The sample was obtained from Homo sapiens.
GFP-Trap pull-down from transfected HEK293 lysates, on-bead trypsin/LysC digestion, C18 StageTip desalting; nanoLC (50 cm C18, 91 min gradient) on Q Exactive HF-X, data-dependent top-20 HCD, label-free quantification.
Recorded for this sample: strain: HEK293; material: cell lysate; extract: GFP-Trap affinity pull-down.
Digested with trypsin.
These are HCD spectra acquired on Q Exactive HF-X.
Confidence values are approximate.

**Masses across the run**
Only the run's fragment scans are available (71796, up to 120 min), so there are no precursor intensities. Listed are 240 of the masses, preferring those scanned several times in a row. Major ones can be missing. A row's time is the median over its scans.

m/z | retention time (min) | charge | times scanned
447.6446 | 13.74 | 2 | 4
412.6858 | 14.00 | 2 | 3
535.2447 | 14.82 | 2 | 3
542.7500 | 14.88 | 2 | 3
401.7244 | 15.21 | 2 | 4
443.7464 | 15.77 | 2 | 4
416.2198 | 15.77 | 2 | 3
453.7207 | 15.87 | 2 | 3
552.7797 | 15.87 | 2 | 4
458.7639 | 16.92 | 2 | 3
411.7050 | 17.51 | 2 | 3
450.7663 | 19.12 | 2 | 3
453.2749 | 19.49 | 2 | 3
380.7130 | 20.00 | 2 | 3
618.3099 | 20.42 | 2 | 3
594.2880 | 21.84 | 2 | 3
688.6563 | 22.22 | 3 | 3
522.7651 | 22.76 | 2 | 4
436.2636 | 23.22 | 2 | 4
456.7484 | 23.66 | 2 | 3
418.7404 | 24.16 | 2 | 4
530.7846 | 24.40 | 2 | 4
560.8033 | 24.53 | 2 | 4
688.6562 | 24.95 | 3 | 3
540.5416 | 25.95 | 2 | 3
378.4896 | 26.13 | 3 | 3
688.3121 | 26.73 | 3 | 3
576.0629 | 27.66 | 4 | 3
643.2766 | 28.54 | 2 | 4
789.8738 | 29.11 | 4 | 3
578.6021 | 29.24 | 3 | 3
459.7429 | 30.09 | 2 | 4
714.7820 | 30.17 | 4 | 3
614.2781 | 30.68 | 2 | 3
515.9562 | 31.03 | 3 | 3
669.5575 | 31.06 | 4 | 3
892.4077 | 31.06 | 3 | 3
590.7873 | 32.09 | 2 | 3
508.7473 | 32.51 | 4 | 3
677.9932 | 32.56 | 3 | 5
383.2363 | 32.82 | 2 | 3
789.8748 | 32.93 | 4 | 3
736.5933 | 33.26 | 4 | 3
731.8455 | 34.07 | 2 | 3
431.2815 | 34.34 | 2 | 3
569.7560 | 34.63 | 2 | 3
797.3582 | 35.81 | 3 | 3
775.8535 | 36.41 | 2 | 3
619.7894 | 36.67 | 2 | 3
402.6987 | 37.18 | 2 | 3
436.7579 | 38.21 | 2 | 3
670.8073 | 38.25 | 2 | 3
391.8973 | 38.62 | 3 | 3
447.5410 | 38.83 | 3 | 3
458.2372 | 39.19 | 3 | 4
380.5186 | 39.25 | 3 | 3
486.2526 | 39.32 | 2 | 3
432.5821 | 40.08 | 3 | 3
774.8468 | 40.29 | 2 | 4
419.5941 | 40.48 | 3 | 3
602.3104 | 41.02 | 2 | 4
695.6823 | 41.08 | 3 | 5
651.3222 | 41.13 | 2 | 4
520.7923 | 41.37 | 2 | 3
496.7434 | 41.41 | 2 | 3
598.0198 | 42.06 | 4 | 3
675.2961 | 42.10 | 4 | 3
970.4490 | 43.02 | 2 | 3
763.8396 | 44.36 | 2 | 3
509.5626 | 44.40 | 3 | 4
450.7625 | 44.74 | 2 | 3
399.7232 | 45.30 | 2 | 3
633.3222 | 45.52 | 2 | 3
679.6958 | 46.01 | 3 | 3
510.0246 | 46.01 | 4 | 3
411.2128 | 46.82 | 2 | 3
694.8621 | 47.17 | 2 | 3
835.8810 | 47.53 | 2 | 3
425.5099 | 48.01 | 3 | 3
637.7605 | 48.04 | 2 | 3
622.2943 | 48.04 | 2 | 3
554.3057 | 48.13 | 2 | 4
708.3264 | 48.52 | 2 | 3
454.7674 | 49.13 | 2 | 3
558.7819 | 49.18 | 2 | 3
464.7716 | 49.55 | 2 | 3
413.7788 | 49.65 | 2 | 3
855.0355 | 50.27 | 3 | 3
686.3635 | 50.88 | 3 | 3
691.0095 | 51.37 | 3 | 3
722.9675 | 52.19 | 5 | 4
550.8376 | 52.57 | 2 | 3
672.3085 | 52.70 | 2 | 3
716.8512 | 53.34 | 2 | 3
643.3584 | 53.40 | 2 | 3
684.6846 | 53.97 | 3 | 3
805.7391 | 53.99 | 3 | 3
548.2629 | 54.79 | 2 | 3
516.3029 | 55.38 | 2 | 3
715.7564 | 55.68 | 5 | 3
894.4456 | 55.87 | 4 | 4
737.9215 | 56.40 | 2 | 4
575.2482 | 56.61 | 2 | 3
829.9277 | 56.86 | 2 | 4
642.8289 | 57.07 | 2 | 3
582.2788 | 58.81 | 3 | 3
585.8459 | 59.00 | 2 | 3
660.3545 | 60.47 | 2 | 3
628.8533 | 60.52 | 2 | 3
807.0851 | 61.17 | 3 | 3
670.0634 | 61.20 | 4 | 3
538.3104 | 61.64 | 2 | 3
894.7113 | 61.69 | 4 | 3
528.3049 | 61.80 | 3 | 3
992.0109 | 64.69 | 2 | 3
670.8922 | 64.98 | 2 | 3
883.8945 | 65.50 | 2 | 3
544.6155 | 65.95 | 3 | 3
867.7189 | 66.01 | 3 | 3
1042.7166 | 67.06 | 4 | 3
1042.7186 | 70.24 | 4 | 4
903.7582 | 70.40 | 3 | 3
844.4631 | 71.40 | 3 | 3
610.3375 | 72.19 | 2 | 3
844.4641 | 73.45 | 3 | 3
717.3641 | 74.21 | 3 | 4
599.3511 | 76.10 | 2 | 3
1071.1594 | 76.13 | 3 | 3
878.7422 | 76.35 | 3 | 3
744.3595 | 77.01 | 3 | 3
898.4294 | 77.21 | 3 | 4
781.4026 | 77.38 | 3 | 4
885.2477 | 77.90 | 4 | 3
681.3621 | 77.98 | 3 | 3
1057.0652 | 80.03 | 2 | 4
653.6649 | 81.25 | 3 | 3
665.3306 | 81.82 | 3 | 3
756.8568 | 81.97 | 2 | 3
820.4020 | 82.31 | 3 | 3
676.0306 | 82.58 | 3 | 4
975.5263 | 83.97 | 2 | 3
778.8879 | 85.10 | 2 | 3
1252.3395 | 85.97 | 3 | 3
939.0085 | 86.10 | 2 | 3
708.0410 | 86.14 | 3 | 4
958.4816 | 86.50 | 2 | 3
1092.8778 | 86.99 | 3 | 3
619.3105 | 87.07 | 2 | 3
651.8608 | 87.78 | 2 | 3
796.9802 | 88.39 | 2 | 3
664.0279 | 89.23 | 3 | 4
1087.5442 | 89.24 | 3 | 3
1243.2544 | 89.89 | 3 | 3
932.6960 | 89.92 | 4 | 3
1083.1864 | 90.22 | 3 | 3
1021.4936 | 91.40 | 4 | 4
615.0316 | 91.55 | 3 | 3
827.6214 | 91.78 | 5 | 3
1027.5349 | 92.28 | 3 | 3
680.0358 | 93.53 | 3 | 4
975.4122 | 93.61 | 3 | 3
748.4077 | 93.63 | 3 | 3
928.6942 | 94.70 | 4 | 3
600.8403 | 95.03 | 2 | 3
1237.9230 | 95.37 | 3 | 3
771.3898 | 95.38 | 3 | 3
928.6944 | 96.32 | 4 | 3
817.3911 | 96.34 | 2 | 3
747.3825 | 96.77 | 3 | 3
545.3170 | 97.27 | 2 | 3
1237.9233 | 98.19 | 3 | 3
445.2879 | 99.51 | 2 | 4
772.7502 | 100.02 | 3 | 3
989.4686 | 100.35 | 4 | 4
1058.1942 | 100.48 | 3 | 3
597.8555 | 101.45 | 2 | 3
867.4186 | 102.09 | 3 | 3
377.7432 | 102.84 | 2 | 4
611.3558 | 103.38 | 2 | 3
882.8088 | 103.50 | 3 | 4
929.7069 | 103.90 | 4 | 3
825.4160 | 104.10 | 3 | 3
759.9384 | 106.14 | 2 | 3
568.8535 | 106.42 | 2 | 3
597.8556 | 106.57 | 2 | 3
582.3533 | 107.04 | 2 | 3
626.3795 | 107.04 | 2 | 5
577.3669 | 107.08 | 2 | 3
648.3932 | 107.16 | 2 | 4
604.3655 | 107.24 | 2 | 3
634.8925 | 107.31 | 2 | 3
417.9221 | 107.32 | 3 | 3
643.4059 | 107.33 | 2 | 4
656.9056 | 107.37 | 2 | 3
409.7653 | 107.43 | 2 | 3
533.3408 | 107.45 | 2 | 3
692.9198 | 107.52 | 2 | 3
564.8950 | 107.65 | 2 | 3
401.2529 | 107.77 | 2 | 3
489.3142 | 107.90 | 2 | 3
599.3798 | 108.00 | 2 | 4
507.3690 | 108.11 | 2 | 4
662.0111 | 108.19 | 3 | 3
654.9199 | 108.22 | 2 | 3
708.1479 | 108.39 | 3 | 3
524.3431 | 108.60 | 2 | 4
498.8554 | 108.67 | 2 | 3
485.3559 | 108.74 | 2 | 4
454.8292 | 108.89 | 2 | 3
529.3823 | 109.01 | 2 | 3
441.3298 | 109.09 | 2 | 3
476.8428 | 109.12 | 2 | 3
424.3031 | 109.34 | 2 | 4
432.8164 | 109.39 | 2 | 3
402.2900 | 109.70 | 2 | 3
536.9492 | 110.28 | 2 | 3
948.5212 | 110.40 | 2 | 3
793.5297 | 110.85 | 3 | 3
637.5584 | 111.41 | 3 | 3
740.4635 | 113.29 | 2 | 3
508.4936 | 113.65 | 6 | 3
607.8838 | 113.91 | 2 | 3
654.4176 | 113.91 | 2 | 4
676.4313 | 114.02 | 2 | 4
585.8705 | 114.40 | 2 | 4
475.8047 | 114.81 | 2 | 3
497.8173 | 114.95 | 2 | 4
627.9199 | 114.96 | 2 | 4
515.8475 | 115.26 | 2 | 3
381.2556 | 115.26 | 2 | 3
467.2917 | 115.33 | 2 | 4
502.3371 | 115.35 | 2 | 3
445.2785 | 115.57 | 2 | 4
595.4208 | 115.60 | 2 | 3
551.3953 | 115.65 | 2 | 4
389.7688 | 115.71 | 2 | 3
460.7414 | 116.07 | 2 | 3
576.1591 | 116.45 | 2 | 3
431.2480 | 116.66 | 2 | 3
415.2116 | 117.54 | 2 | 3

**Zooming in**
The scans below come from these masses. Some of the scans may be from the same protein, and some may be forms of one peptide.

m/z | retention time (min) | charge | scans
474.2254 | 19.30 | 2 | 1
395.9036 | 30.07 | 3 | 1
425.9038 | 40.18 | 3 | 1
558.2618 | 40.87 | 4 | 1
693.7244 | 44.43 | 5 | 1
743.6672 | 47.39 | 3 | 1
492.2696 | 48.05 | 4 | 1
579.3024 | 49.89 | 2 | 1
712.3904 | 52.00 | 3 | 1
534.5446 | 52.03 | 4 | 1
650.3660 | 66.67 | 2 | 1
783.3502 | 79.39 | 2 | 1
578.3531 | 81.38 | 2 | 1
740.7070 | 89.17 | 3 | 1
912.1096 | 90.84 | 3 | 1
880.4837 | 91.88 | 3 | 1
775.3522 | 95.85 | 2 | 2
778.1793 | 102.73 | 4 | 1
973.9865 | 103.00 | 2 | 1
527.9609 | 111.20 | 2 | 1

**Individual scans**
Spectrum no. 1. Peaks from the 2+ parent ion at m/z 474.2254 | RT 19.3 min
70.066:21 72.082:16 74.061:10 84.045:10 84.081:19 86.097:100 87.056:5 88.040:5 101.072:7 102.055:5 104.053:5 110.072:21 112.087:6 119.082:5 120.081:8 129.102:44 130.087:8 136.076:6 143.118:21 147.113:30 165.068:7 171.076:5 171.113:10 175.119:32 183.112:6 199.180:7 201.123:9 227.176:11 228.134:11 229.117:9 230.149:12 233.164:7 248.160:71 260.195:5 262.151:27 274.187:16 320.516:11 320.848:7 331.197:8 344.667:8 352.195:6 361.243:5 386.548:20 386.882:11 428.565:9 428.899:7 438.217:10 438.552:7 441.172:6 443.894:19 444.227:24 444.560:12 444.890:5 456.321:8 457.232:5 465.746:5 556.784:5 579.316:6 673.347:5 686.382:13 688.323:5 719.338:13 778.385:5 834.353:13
First choice: IDNESDVR
Posterior probability: 0.95
From: Disks large-associated protein 5 (DLGAP5, Q15398)
Ions assigned: 175.119 = y1, 274.187 = y2, 719.338 = y6, 834.353 = y7, 229.117 = b2, 201.123 = a2, 72.082 = immonium V, 84.045 = immonium E-H2O, 86.097 = immonium L/I, 87.056 = immonium N, 88.040 = immonium D, 102.055 = immonium E, 112.087 = immonium R-NH3

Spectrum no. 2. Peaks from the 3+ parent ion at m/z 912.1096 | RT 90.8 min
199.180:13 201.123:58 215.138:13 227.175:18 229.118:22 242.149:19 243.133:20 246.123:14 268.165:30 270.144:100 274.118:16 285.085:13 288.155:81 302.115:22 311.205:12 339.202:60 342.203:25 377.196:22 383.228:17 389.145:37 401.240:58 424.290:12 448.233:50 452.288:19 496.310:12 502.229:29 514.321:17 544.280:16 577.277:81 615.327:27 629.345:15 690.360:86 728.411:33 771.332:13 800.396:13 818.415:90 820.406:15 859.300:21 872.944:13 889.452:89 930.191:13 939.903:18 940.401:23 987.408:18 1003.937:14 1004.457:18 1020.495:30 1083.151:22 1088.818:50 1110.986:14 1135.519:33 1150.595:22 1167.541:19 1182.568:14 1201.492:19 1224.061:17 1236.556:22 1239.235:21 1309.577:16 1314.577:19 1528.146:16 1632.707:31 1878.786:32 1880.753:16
First choice: SSILLDVKPWDDETDMAQLEACVR
Posterior probability: 0.99
From: Elongation factor 1-delta (EEF1D, P29692)
Ions assigned: 377.196 = y3, 448.233 = y4, 577.277 = y5, 690.360 = y6, 818.415 = y7, 889.452 = y8, 1020.495 = y9, 1135.519 = y10, 1236.556 = y11, 1878.786 = y16, 939.903 = y16^2, 1003.937 = y17^2, 1110.986 = y19^2, 1167.541 = y20^2, 1224.061 = y21^2, 288.155 = b3, 401.240 = b4, 514.321 = b5, 629.345 = b6, 728.411 = b7, 800.396 = b14^2, 502.229 = y9-NH3^2, 270.144 = b3-H2O, 383.228 = b4-H2O, 496.310 = b5-H2O, 199.180 = internal IL-CO, 201.123 = internal SI, 215.138 = internal LE-CO, 227.175 = internal IL, 229.118 = internal LD, 242.149 = internal QL, 243.133 = internal LE, 274.118 = internal WD-CO, 302.115 = internal WD, 342.203 = internal LLD, 940.401 = y16^2 isotope

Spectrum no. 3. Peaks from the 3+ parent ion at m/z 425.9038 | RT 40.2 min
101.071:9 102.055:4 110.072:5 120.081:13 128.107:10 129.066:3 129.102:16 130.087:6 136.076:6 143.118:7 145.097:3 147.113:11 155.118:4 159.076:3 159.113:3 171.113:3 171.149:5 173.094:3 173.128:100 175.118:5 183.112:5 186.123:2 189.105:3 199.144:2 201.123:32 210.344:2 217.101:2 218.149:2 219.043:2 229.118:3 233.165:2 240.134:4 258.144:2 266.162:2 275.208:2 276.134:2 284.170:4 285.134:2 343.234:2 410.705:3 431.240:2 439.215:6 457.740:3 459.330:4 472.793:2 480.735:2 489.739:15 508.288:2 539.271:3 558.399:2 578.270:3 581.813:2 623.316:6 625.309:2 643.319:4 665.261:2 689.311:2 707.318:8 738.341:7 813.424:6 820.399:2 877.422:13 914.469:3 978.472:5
First choice: LCDSGELVAIKK
Posterior probability: 0.90
From: Glycogen synthase kinase-3 beta (GSK3B, P49841)
Ions assigned: 147.113 = y1, 275.208 = y2, 459.330 = y4, 558.399 = y5, 472.793 = y9^2, 581.813 = y11^2, 217.101 = b2, 129.102 = y1-H2O, 130.087 = y1-NH3, 189.105 = a2, 102.055 = immonium E
Further peaks fit a co-eluting peptide: TVVTGIEM[+15.9949]FHK, charge 3, m/z 426.56; its peaks: 201.123 = b2, 284.170 = y2, 431.240 = y3, 707.318 = y5, 820.399 = y6, 877.422 = y7, 978.472 = y8

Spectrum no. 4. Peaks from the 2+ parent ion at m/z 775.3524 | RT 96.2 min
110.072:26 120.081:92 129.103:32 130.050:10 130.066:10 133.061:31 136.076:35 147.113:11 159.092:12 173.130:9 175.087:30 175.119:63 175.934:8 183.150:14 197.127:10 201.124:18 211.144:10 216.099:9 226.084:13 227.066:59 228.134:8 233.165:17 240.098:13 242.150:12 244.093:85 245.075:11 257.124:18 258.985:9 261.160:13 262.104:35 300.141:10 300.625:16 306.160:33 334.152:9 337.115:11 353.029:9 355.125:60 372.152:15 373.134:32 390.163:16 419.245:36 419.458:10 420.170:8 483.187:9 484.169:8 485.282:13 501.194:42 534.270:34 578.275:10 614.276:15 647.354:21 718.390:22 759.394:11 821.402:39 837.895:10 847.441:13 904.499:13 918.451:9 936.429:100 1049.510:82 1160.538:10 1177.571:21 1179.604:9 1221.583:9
First choice: [+42.0106]-SDQQLDCALDLMR
Posterior probability: 0.99
From: F-actin-capping protein subunit beta (CAPZB, P47756)
Ions assigned: 175.119 = y1, 306.160 = y2, 419.245 = y3, 534.270 = y4, 647.354 = y5, 718.390 = y6, 821.402 = y7, 936.429 = y8, 1049.510 = y9, 1177.571 = y10, 130.050 = b1, 245.075 = b2, 373.134 = b3, 501.194 = b4, 614.276 = b5, 1160.538 = y10-NH3, 227.066 = b2-H2O, 355.125 = b3-H2O, 483.187 = b4-H2O, 484.169 = b4-NH3, 216.099 = internal DQ-CO, 242.150 = internal QL, 244.093 = internal DQ, 257.124 = internal QQ, 372.152 = internal DQQ

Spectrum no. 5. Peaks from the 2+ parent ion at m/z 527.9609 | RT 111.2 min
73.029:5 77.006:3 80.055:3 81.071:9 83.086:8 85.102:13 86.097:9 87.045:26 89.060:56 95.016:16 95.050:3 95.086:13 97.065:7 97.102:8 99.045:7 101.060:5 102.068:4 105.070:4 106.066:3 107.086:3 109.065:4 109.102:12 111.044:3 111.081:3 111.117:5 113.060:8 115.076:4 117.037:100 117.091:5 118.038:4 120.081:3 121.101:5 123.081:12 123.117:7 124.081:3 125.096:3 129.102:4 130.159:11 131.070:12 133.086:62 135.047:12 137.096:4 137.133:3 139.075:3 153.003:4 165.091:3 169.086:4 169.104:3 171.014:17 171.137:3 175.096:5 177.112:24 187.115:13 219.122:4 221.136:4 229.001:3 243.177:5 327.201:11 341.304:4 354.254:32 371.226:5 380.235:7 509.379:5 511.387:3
First choice: no reliable match

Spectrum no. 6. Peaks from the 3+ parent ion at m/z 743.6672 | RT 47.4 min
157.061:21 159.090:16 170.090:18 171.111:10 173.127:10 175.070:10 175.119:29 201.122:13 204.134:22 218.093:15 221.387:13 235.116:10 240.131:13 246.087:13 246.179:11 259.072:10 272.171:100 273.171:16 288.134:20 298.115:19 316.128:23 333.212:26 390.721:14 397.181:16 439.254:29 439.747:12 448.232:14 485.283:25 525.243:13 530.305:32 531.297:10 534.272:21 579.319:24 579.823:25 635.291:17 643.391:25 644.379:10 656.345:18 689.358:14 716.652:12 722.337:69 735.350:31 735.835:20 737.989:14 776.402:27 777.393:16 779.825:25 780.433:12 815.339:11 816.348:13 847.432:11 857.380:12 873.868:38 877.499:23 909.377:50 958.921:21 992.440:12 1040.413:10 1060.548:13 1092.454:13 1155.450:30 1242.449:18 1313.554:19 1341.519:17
First choice: [-17.0265]-QM[+15.9949]EKDETVSDCSPHIANIGR
Posterior probability: 0.99
From: F-actin-capping protein subunit beta (CAPZB, P47756)
Ions assigned: 175.119 = y1, 530.305 = y5, 643.391 = y6, 780.433 = y7, 390.721 = y7^2, 877.499 = y8, 439.254 = y8^2, 534.272 = y10^2, 635.291 = y12^2, 735.350 = y14^2, 259.072 = b2, 316.128 = b5^2, 722.337 = parent-CH4SO^3, 737.989 = parent-NH3^3

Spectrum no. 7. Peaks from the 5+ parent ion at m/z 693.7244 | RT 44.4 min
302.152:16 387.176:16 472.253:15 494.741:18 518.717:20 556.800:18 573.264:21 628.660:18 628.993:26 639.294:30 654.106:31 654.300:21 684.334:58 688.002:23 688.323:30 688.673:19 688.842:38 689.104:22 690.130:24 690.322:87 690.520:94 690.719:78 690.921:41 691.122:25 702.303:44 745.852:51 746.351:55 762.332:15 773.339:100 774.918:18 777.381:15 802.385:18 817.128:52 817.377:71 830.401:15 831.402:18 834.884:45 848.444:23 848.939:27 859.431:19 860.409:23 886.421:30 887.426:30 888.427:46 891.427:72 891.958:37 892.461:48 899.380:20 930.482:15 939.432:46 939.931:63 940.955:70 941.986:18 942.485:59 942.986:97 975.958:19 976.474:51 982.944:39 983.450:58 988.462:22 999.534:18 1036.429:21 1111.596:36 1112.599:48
First choice: no reliable match
Part of the spectrum fits: RSEAEEAITSFNGHKPPGSSEPITVK, charge 4, m/z 692.85; its peaks: 573.264 = b5, 702.303 = b6, 773.339 = b7, 886.421 = b8, 1111.596 = y11

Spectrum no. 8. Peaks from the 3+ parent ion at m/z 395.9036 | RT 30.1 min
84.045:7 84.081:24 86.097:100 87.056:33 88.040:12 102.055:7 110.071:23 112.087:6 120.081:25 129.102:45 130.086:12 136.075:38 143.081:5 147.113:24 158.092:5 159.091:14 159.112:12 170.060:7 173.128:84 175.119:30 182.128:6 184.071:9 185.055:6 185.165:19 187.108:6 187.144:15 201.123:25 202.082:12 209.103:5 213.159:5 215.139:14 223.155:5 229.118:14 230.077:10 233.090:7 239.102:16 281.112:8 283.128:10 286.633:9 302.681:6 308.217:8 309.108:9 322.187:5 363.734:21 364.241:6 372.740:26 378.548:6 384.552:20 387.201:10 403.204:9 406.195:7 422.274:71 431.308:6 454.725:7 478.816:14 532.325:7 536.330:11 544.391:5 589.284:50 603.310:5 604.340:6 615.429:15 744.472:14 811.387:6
First choice: NDLVEALKRK
Posterior probability: 0.99
From: F-actin-capping protein subunit beta (CAPZB, P47756)
Ions assigned: 147.113 = y1, 431.308 = y3, 544.391 = y4, 615.429 = y5, 308.217 = y5^2, 744.472 = y6, 372.740 = y6^2, 422.274 = y7^2, 478.816 = y8^2, 536.330 = y9^2, 230.077 = b2, 129.102 = y1-H2O, 130.086 = y1-NH3, 363.734 = y6-H2O^2, 87.056 = a1, 202.082 = a2, 84.045 = immonium E-H2O, 84.081 = immonium K-NH3, 86.097 = immonium L/I, 88.040 = immonium D, 102.055 = immonium E, 112.087 = immonium R-NH3

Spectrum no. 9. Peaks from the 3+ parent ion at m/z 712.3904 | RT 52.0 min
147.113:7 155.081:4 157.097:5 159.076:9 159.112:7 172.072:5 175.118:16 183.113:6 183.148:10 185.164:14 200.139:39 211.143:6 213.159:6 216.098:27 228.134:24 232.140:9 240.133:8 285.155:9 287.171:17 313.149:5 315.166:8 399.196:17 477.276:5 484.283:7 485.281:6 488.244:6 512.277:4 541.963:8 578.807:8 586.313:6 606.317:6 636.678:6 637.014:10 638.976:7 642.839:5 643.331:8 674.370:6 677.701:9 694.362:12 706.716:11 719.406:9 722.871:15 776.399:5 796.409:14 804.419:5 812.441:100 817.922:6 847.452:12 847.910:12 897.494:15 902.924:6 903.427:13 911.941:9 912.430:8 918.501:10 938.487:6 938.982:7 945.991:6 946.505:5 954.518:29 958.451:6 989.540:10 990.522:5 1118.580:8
First choice: NLNGLPIKEVPSLERNEGR
Posterior probability: 0.90
From: Disks large-associated protein 5 (DLGAP5, Q15398)
Ions assigned: 175.118 = y1, 232.140 = y2, 578.807 = y10^2, 643.331 = y11^2, 812.441 = y14^2, 897.494 = y16^2, 954.518 = y17^2, 636.678 = y17^3, 674.370 = y18^3, 228.134 = b2, 399.196 = b4, 512.277 = b5, 200.139 = a2, 484.283 = a5, 706.716 = parent-NH3^3, 172.072 = internal NG, 183.148 = internal LP-CO, 211.143 = internal LP, 285.155 = internal LNG, 637.014 = y17^3 isotope

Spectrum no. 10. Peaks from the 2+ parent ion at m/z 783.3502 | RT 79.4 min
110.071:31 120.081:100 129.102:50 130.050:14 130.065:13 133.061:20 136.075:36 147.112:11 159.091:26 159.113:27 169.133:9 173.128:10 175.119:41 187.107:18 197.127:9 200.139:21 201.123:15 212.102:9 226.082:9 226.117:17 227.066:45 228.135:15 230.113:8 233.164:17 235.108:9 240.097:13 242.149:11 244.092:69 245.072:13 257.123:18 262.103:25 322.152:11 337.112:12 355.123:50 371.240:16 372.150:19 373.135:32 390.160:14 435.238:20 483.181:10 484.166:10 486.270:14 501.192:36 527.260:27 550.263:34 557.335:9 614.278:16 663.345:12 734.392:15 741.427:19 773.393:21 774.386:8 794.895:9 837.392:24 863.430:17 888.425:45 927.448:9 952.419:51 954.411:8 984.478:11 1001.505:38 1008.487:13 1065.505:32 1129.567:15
Relative to scan 4, this peptide measures about 16.00 Da heavier. Shared peaks include that scan's b1, b2, b3, b4, b5 and y1. Shifted by that mass: scan 4's y2 to 322.152, y3 to 435.238, y4 to 550.263, y5 to 663.345, y6 to 734.392.
First choice: [+42.0106]-SDQQLDCALDLM[+15.9949]R
Posterior probability: 0.99
From: F-actin-capping protein subunit beta (CAPZB, P47756)
Ions assigned: 175.119 = y1, 322.152 = y2, 435.238 = y3, 550.263 = y4, 663.345 = y5, 734.392 = y6, 837.392 = y7, 952.419 = y8, 1065.505 = y9, 130.050 = b1, 245.072 = b2, 373.135 = b3, 501.192 = b4, 614.278 = b5, 371.240 = y3-CH4SO, 773.393 = y7-CH4SO, 888.425 = y8-CH4SO, 1001.505 = y9-CH4SO, 1129.567 = y10-CH4SO, 227.066 = b2-H2O, 355.123 = b3-H2O, 483.181 = b4-H2O, 484.166 = b4-NH3, 372.150 = internal DQQ

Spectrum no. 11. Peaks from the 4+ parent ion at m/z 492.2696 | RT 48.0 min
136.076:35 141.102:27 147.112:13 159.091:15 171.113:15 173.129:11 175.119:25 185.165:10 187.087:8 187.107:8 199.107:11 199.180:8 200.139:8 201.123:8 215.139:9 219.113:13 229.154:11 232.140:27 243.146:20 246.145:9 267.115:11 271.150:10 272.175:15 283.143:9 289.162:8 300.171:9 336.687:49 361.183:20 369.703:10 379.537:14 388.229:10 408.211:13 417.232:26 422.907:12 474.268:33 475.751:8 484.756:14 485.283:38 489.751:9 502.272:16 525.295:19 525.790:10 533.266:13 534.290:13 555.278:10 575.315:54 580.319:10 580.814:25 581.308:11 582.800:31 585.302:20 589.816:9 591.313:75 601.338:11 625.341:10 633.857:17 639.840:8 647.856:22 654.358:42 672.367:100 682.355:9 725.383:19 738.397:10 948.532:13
First choice: NRHFGLKDVNIPTLEGR
Posterior probability: 0.99
From: Disks large-associated protein 5 (DLGAP5, Q15398)
Ions assigned: 175.119 = y1, 232.140 = y2, 361.183 = y3, 474.268 = y4, 575.315 = y5, 672.367 = y6, 336.687 = y6^2, 271.150 = b2, 408.211 = b3, 555.278 = b4, 725.383 = b6, 484.756 = b8^2, 534.290 = b9^2, 591.313 = b10^2, 647.856 = b11^2, 654.358 = y6-H2O, 475.751 = b8-H2O^2, 582.800 = b10-NH3^2, 738.397 = b13-NH3^2, 171.113 = internal GL, 199.107 = internal PT, 215.139 = internal TL

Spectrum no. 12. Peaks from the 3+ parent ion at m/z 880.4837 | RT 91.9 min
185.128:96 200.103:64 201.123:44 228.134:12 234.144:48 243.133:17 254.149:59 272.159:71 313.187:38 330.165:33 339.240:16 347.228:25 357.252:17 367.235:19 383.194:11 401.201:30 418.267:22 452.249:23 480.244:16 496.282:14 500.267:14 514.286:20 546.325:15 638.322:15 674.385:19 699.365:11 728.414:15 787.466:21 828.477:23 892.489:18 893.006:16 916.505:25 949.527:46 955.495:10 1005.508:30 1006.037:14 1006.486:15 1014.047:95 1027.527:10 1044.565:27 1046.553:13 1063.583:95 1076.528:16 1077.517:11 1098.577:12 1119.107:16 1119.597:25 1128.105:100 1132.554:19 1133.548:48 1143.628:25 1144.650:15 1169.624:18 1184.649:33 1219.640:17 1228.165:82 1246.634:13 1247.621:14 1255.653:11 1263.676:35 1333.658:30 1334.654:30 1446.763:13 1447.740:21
First choice: IASLEVENQSLRGVVQELQQAISK
Posterior probability: 0.99
From: Elongation factor 1-delta (EEF1D, P29692)
Ions assigned: 234.144 = y2, 347.228 = y3, 418.267 = y4, 546.325 = y5, 674.385 = y6, 787.466 = y7, 916.505 = y8, 1044.565 = y9, 1143.628 = y10, 728.414 = y13^2, 828.477 = y15^2, 949.527 = y17^2, 1014.047 = y18^2, 1063.583 = y19^2, 1128.105 = y20^2, 1184.649 = y21^2, 1228.165 = y22^2, 1263.676 = y23^2, 185.128 = b2, 272.159 = b3, 514.286 = b5, 699.365 = b13^2, 201.123 = y4-NH3^2, 1027.527 = y9-NH3, 1119.107 = y20-H2O^2, 1119.597 = y20-NH3^2, 1219.640 = y22-NH3^2, 254.149 = b3-H2O, 367.235 = b4-H2O, 496.282 = b5-H2O, 200.103 = internal QA, 228.134 = internal VQ, 243.133 = internal LE, 313.187 = internal QAI, 330.165 = internal SLE, 401.201 = internal ASLE

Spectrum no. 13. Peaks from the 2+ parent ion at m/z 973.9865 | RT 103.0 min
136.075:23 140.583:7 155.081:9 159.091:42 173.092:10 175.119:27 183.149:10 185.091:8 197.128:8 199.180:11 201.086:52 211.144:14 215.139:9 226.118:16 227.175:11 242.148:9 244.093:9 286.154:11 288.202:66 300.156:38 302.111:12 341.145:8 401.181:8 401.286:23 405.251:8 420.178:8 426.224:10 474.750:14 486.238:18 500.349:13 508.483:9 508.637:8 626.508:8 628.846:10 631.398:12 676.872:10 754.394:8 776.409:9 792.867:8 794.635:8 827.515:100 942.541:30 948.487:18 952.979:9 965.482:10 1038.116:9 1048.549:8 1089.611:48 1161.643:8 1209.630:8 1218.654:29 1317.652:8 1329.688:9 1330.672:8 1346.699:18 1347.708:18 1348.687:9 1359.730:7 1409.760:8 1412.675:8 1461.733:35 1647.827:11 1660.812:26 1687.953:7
First choice: AEVWDQEFDPVMVILR
Posterior probability: 0.99
From: E3 ubiquitin-protein ligase UBR3 (UBR3, Q6ZT12)
Ions assigned: 175.119 = y1, 288.202 = y2, 401.286 = y3, 500.349 = y4, 631.398 = y5, 827.515 = y7, 942.541 = y8, 1089.611 = y9, 1218.654 = y10, 1346.699 = y11, 1461.733 = y12, 1647.827 = y13, 201.086 = b2, 300.156 = b3, 486.238 = b4, 1329.688 = y11-NH3, 173.092 = a2, 965.482 = parent-NH3^2, 197.128 = internal PV, 199.180 = internal IL-CO, 227.175 = internal IL, 244.093 = internal DQ, 286.154 = internal VW, 302.111 = internal WD, 401.181 = internal VWD, 159.091 = immonium W, 1347.708 = y11 isotope

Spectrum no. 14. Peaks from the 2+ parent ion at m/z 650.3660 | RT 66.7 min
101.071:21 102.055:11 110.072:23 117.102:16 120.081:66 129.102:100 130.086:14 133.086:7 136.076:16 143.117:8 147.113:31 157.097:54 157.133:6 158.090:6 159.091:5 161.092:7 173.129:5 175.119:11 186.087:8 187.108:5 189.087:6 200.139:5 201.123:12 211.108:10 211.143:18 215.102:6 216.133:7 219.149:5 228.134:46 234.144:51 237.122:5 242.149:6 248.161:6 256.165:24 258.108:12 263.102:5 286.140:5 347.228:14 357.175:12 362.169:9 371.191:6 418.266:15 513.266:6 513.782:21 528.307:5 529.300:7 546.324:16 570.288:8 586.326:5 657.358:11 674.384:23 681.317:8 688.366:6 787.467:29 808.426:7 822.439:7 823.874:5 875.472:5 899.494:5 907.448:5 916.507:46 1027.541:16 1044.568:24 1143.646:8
Relative to scan 12, the neutral mass is about 1339.71 Da lighter. The peaks in common include that scan's y2, y3, y4, y5, y6, y7, y8 and y9.
First choice: GVVQELQQAISK
Posterior probability: 0.99
From: Elongation factor 1-delta (EEF1D, P29692)
Ions assigned: 147.113 = y1, 234.144 = y2, 347.228 = y3, 418.266 = y4, 546.324 = y5, 674.384 = y6, 787.467 = y7, 916.507 = y8, 1044.568 = y9, 157.097 = b2, 256.165 = b3, 513.266 = b5, 130.086 = y1-NH3, 216.133 = y2-H2O, 529.300 = y5-NH3, 657.358 = y6-NH3, 1027.541 = y9-NH3, 513.782 = y9-H2O^2, 129.102 = a2, 173.129 = internal IS-CO, 200.139 = internal VQ-CO, 201.123 = internal IS, 228.134 = internal VQ, 242.149 = internal LQ, 258.108 = internal QE, 357.175 = internal VQE, 371.191 = internal QEL, 101.071 = immonium Q, 102.055 = immonium E

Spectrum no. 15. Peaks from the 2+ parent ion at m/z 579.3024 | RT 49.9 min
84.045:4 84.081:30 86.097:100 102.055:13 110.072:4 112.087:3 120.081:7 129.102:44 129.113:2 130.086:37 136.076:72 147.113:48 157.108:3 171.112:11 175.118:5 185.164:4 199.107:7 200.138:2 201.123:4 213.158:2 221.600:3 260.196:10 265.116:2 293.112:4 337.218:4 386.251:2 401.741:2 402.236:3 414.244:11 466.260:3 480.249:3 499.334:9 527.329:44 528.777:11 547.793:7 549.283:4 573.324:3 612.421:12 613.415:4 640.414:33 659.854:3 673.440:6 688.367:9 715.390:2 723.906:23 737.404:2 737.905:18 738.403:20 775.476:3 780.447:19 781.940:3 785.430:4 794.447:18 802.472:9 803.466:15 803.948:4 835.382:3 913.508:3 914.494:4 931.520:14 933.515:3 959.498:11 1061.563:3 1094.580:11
First choice: TPPEAIALCSR
Posterior probability: 0.90
From: Glycogen synthase kinase-3 beta (GSK3B, P49841)
Ions assigned: 175.118 = y1, 549.283 = y5, 959.498 = y9, 480.249 = y9^2, 528.777 = y10^2, 199.107 = b2, 157.108 = y1-H2O, 715.390 = y7-H2O, 171.112 = a2, 84.045 = immonium E-H2O, 86.097 = immonium L/I, 102.055 = immonium E, 112.087 = immonium R-NH3, 129.113 = immonium R
Further peaks fit a co-eluting peptide: RISGLIYEETRGVLK, charge 3, m/z 578.67; its peaks: 147.113 = y1, 260.196 = y2, 414.244 = b4, 527.329 = b5, 640.414 = b6, 802.472 = y7, 931.520 = y8, 1061.563 = b9, 1094.580 = y9

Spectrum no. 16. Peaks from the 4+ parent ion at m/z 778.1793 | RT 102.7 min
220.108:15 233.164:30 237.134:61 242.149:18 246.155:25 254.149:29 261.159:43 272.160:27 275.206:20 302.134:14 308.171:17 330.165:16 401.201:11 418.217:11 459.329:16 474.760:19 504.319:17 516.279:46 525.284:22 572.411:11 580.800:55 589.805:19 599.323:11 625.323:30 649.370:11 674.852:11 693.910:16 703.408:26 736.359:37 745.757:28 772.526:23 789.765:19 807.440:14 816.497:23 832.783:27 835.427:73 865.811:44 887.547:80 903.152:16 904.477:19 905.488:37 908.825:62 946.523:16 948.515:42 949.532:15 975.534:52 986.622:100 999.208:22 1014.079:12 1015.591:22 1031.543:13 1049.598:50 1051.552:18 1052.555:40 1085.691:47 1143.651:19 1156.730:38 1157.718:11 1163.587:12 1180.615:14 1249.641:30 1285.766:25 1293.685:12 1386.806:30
First choice: IASLEVENQSLRGVVQELQQAISKLEAR via the M+1 peak
Posterior probability: 0.75
Runners-up: IASLEVENQSLRGVVQ[+0.9840]ELQQAISKLEAR, probability 0.10
From: Elongation factor 1-delta (EEF1D, P29692)
Ions assigned (top candidate): 246.155 = y2, 703.408 = y6, 816.497 = y7, 887.547 = y8, 1015.591 = y9, 1143.651 = y10, 789.765 = y21^3, 832.783 = y22^3, 865.811 = y23^3, 908.825 = y24^3, 946.523 = y25^3, 975.534 = y26^3, 999.208 = y27^3, 272.160 = b3, 254.149 = b3-H2O, 330.165 = internal SLE, 401.201 = internal ASLE

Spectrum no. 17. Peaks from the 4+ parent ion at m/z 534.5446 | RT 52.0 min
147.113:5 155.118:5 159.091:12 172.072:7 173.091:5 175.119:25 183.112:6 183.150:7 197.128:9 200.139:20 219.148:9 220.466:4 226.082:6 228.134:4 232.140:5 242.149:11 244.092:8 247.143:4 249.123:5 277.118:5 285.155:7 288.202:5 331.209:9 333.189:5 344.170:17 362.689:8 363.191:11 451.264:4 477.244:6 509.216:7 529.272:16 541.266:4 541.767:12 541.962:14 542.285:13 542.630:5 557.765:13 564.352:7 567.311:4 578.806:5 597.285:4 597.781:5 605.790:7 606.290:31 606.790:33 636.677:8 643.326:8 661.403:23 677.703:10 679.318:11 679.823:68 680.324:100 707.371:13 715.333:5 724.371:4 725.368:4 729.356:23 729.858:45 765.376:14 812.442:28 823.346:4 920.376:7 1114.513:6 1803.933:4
The same neutral mass as scan 9, at another charge and at about the same time. The peaks in common include that scan's b2, y1, y2, y10^2, y11^2, y14^2 and y17^3.
First choice: NLNGLPIKEVPSLERNEGR
Posterior probability: 0.90
From: Disks large-associated protein 5 (DLGAP5, Q15398)
Ions assigned: 175.119 = y1, 232.140 = y2, 529.272 = y9^2, 578.806 = y10^2, 643.326 = y11^2, 707.371 = y12^2, 812.442 = y14^2, 541.962 = y14^3, 636.677 = y17^3, 228.134 = b2, 200.139 = a2

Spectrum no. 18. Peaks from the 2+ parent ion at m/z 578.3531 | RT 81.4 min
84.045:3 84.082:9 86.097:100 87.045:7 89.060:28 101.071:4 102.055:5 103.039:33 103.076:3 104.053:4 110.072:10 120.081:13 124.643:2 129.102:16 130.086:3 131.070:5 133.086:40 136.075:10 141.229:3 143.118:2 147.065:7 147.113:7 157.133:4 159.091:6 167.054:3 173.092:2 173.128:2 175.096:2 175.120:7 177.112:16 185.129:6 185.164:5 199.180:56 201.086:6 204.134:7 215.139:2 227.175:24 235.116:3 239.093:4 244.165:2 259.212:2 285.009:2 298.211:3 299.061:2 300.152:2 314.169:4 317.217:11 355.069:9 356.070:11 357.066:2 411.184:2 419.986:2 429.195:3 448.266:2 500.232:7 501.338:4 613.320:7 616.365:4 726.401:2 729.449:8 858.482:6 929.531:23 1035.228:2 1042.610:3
First choice: LLAELDAIIGK
Posterior probability: 0.99
From: MORC family CW-type zinc finger protein 3 (MORC3, Q14149)
Ions assigned: 147.113 = y1, 204.134 = y2, 317.217 = y3, 501.338 = y5, 616.365 = y6, 729.449 = y7, 858.482 = y8, 929.531 = y9, 1042.610 = y10, 227.175 = b2, 298.211 = b3, 726.401 = b7, 129.102 = y1-H2O, 130.086 = y1-NH3, 199.180 = a2, 157.133 = internal LA-CO, 173.092 = internal AE-CO, 185.129 = internal LA, 201.086 = internal AE, 300.152 = internal LDA, 314.169 = internal LAE, 429.195 = internal AELD, 84.045 = immonium E-H2O, 84.082 = immonium K-NH3, 86.097 = immonium L/I, 102.055 = immonium E

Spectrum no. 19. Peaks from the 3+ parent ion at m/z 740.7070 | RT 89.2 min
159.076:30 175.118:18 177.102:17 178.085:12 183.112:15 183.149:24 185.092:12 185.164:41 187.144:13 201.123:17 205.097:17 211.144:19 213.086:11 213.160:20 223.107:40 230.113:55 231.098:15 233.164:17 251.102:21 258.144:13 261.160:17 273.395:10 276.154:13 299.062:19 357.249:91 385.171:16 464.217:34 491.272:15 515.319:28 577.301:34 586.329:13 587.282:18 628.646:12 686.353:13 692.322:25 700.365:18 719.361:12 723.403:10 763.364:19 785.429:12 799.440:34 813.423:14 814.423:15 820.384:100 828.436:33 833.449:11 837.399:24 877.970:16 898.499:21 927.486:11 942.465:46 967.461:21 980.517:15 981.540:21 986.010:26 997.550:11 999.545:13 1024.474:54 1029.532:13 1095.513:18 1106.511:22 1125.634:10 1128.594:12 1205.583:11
First choice: YSTDVSVDEVKALASLMTYK
Posterior probability: 0.60
From: Glutamate dehydrogenase 1, mitochondrial (GLUD1, P00367) (or a close relative), if the peptide is right
Ions assigned: 813.423 = y7, 997.550 = y9, 1125.634 = y10, 686.353 = y19^3, 251.102 = b2, 980.517 = y9-NH3, 1205.583 = b11-H2O, 223.107 = a2

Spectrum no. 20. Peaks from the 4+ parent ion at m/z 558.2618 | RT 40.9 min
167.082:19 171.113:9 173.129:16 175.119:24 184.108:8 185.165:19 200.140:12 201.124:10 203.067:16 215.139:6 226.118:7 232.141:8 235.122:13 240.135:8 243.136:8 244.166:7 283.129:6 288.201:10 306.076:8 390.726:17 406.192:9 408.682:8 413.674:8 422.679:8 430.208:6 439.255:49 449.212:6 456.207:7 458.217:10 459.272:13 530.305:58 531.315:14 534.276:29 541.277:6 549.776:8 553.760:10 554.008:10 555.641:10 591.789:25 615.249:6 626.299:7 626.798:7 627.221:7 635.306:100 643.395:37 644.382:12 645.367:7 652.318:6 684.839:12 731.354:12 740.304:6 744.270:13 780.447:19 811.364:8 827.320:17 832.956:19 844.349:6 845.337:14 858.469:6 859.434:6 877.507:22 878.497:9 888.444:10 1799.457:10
Relative to scan 6, this peptide measures about 1.04 Da heavier. Shared peaks include scan 6's y5, y6, y7, y7^2, y8, y8^2, y10^2 and y12^2.
First choice: QMEKDETVSDCSPHIANIGR
Posterior probability: 0.99
From: F-actin-capping protein subunit beta (CAPZB, P47756)
Ions assigned: 175.119 = y1, 232.141 = y2, 459.272 = y4, 530.305 = y5, 643.395 = y6, 780.447 = y7, 390.726 = y7^2, 877.507 = y8, 439.255 = y8^2, 534.276 = y10^2, 591.789 = y11^2, 635.306 = y12^2, 684.839 = y13^2, 626.299 = y12-H2O^2, 626.798 = y12-NH3^2, 615.249 = b5-NH3, 844.349 = b7-H2O, 845.337 = b7-NH3, 422.679 = b7-H2O^2, 553.760 = parent-H2O^4, 554.008 = parent-NH3^4, 171.113 = internal IG, 173.129 = internal TV-CO, 201.124 = internal TV, 203.067 = internal SD, 235.122 = internal PH, 306.076 = internal SDC

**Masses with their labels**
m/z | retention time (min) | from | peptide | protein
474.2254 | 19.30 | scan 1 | IDNESDVR | DLGAP5
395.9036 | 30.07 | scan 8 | NDLVEALKRK | CAPZB
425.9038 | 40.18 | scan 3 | LCDSGELVAIKK | GSK3B
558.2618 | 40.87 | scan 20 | QMEKDETVSDCSPHIANIGR | CAPZB
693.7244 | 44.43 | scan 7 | unknown | -
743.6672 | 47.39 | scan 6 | [-17.0265]-QM[+15.9949]EKDETVSDCSPHIANIGR | CAPZB
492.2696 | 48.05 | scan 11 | NRHFGLKDVNIPTLEGR | DLGAP5
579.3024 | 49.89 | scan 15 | TPPEAIALCSR | GSK3B
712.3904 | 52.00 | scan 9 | NLNGLPIKEVPSLERNEGR | DLGAP5
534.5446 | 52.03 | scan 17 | NLNGLPIKEVPSLERNEGR | DLGAP5
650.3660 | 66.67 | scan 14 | GVVQELQQAISK | EEF1D
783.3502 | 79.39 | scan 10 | [+42.0106]-SDQQLDCALDLM[+15.9949]R | CAPZB
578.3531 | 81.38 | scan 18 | LLAELDAIIGK | MORC3
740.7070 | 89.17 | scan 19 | YSTDVSVDEVKALASLMTYK (uncertain) | GLUD1 (or a close relative), if the peptide is right
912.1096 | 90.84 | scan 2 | SSILLDVKPWDDETDMAQLEACVR | EEF1D
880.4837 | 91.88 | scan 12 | IASLEVENQSLRGVVQELQQAISK | EEF1D
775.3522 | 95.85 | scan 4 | [+42.0106]-SDQQLDCALDLMR | CAPZB
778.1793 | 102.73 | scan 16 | IASLEVENQSLRGVVQELQQAISKLEAR via the M+1 peak (modification uncertain) | EEF1D
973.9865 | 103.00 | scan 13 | AEVWDQEFDPVMVILR | UBR3
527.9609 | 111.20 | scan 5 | unknown | -

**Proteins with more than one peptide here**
- Scans 1, 9, 11 and 17: 3 peptides of Disks large-associated protein 5 (DLGAP5, Q15398). These scans cover residues 42-58, 166-173 and 404-422 of its 846 residues.
- Scans 2, 12, 14 and 16: 4 peptides of Elongation factor 1-delta (EEF1D, P29692). These scans cover residues 84-111 and 196-219 of its 281 residues.
- Scans 3 and 15: 2 peptides of Glycogen synthase kinase-3 beta (GSK3B, P49841). These scans cover residues 75-86 and 309-319 of its 420 residues.
- Scans 4, 6, 8, 10 and 20: 3 peptides of F-actin-capping protein subunit beta (CAPZB, P47756). These scans cover residues 2-14, 196-215 and 260-269 of its 272 residues.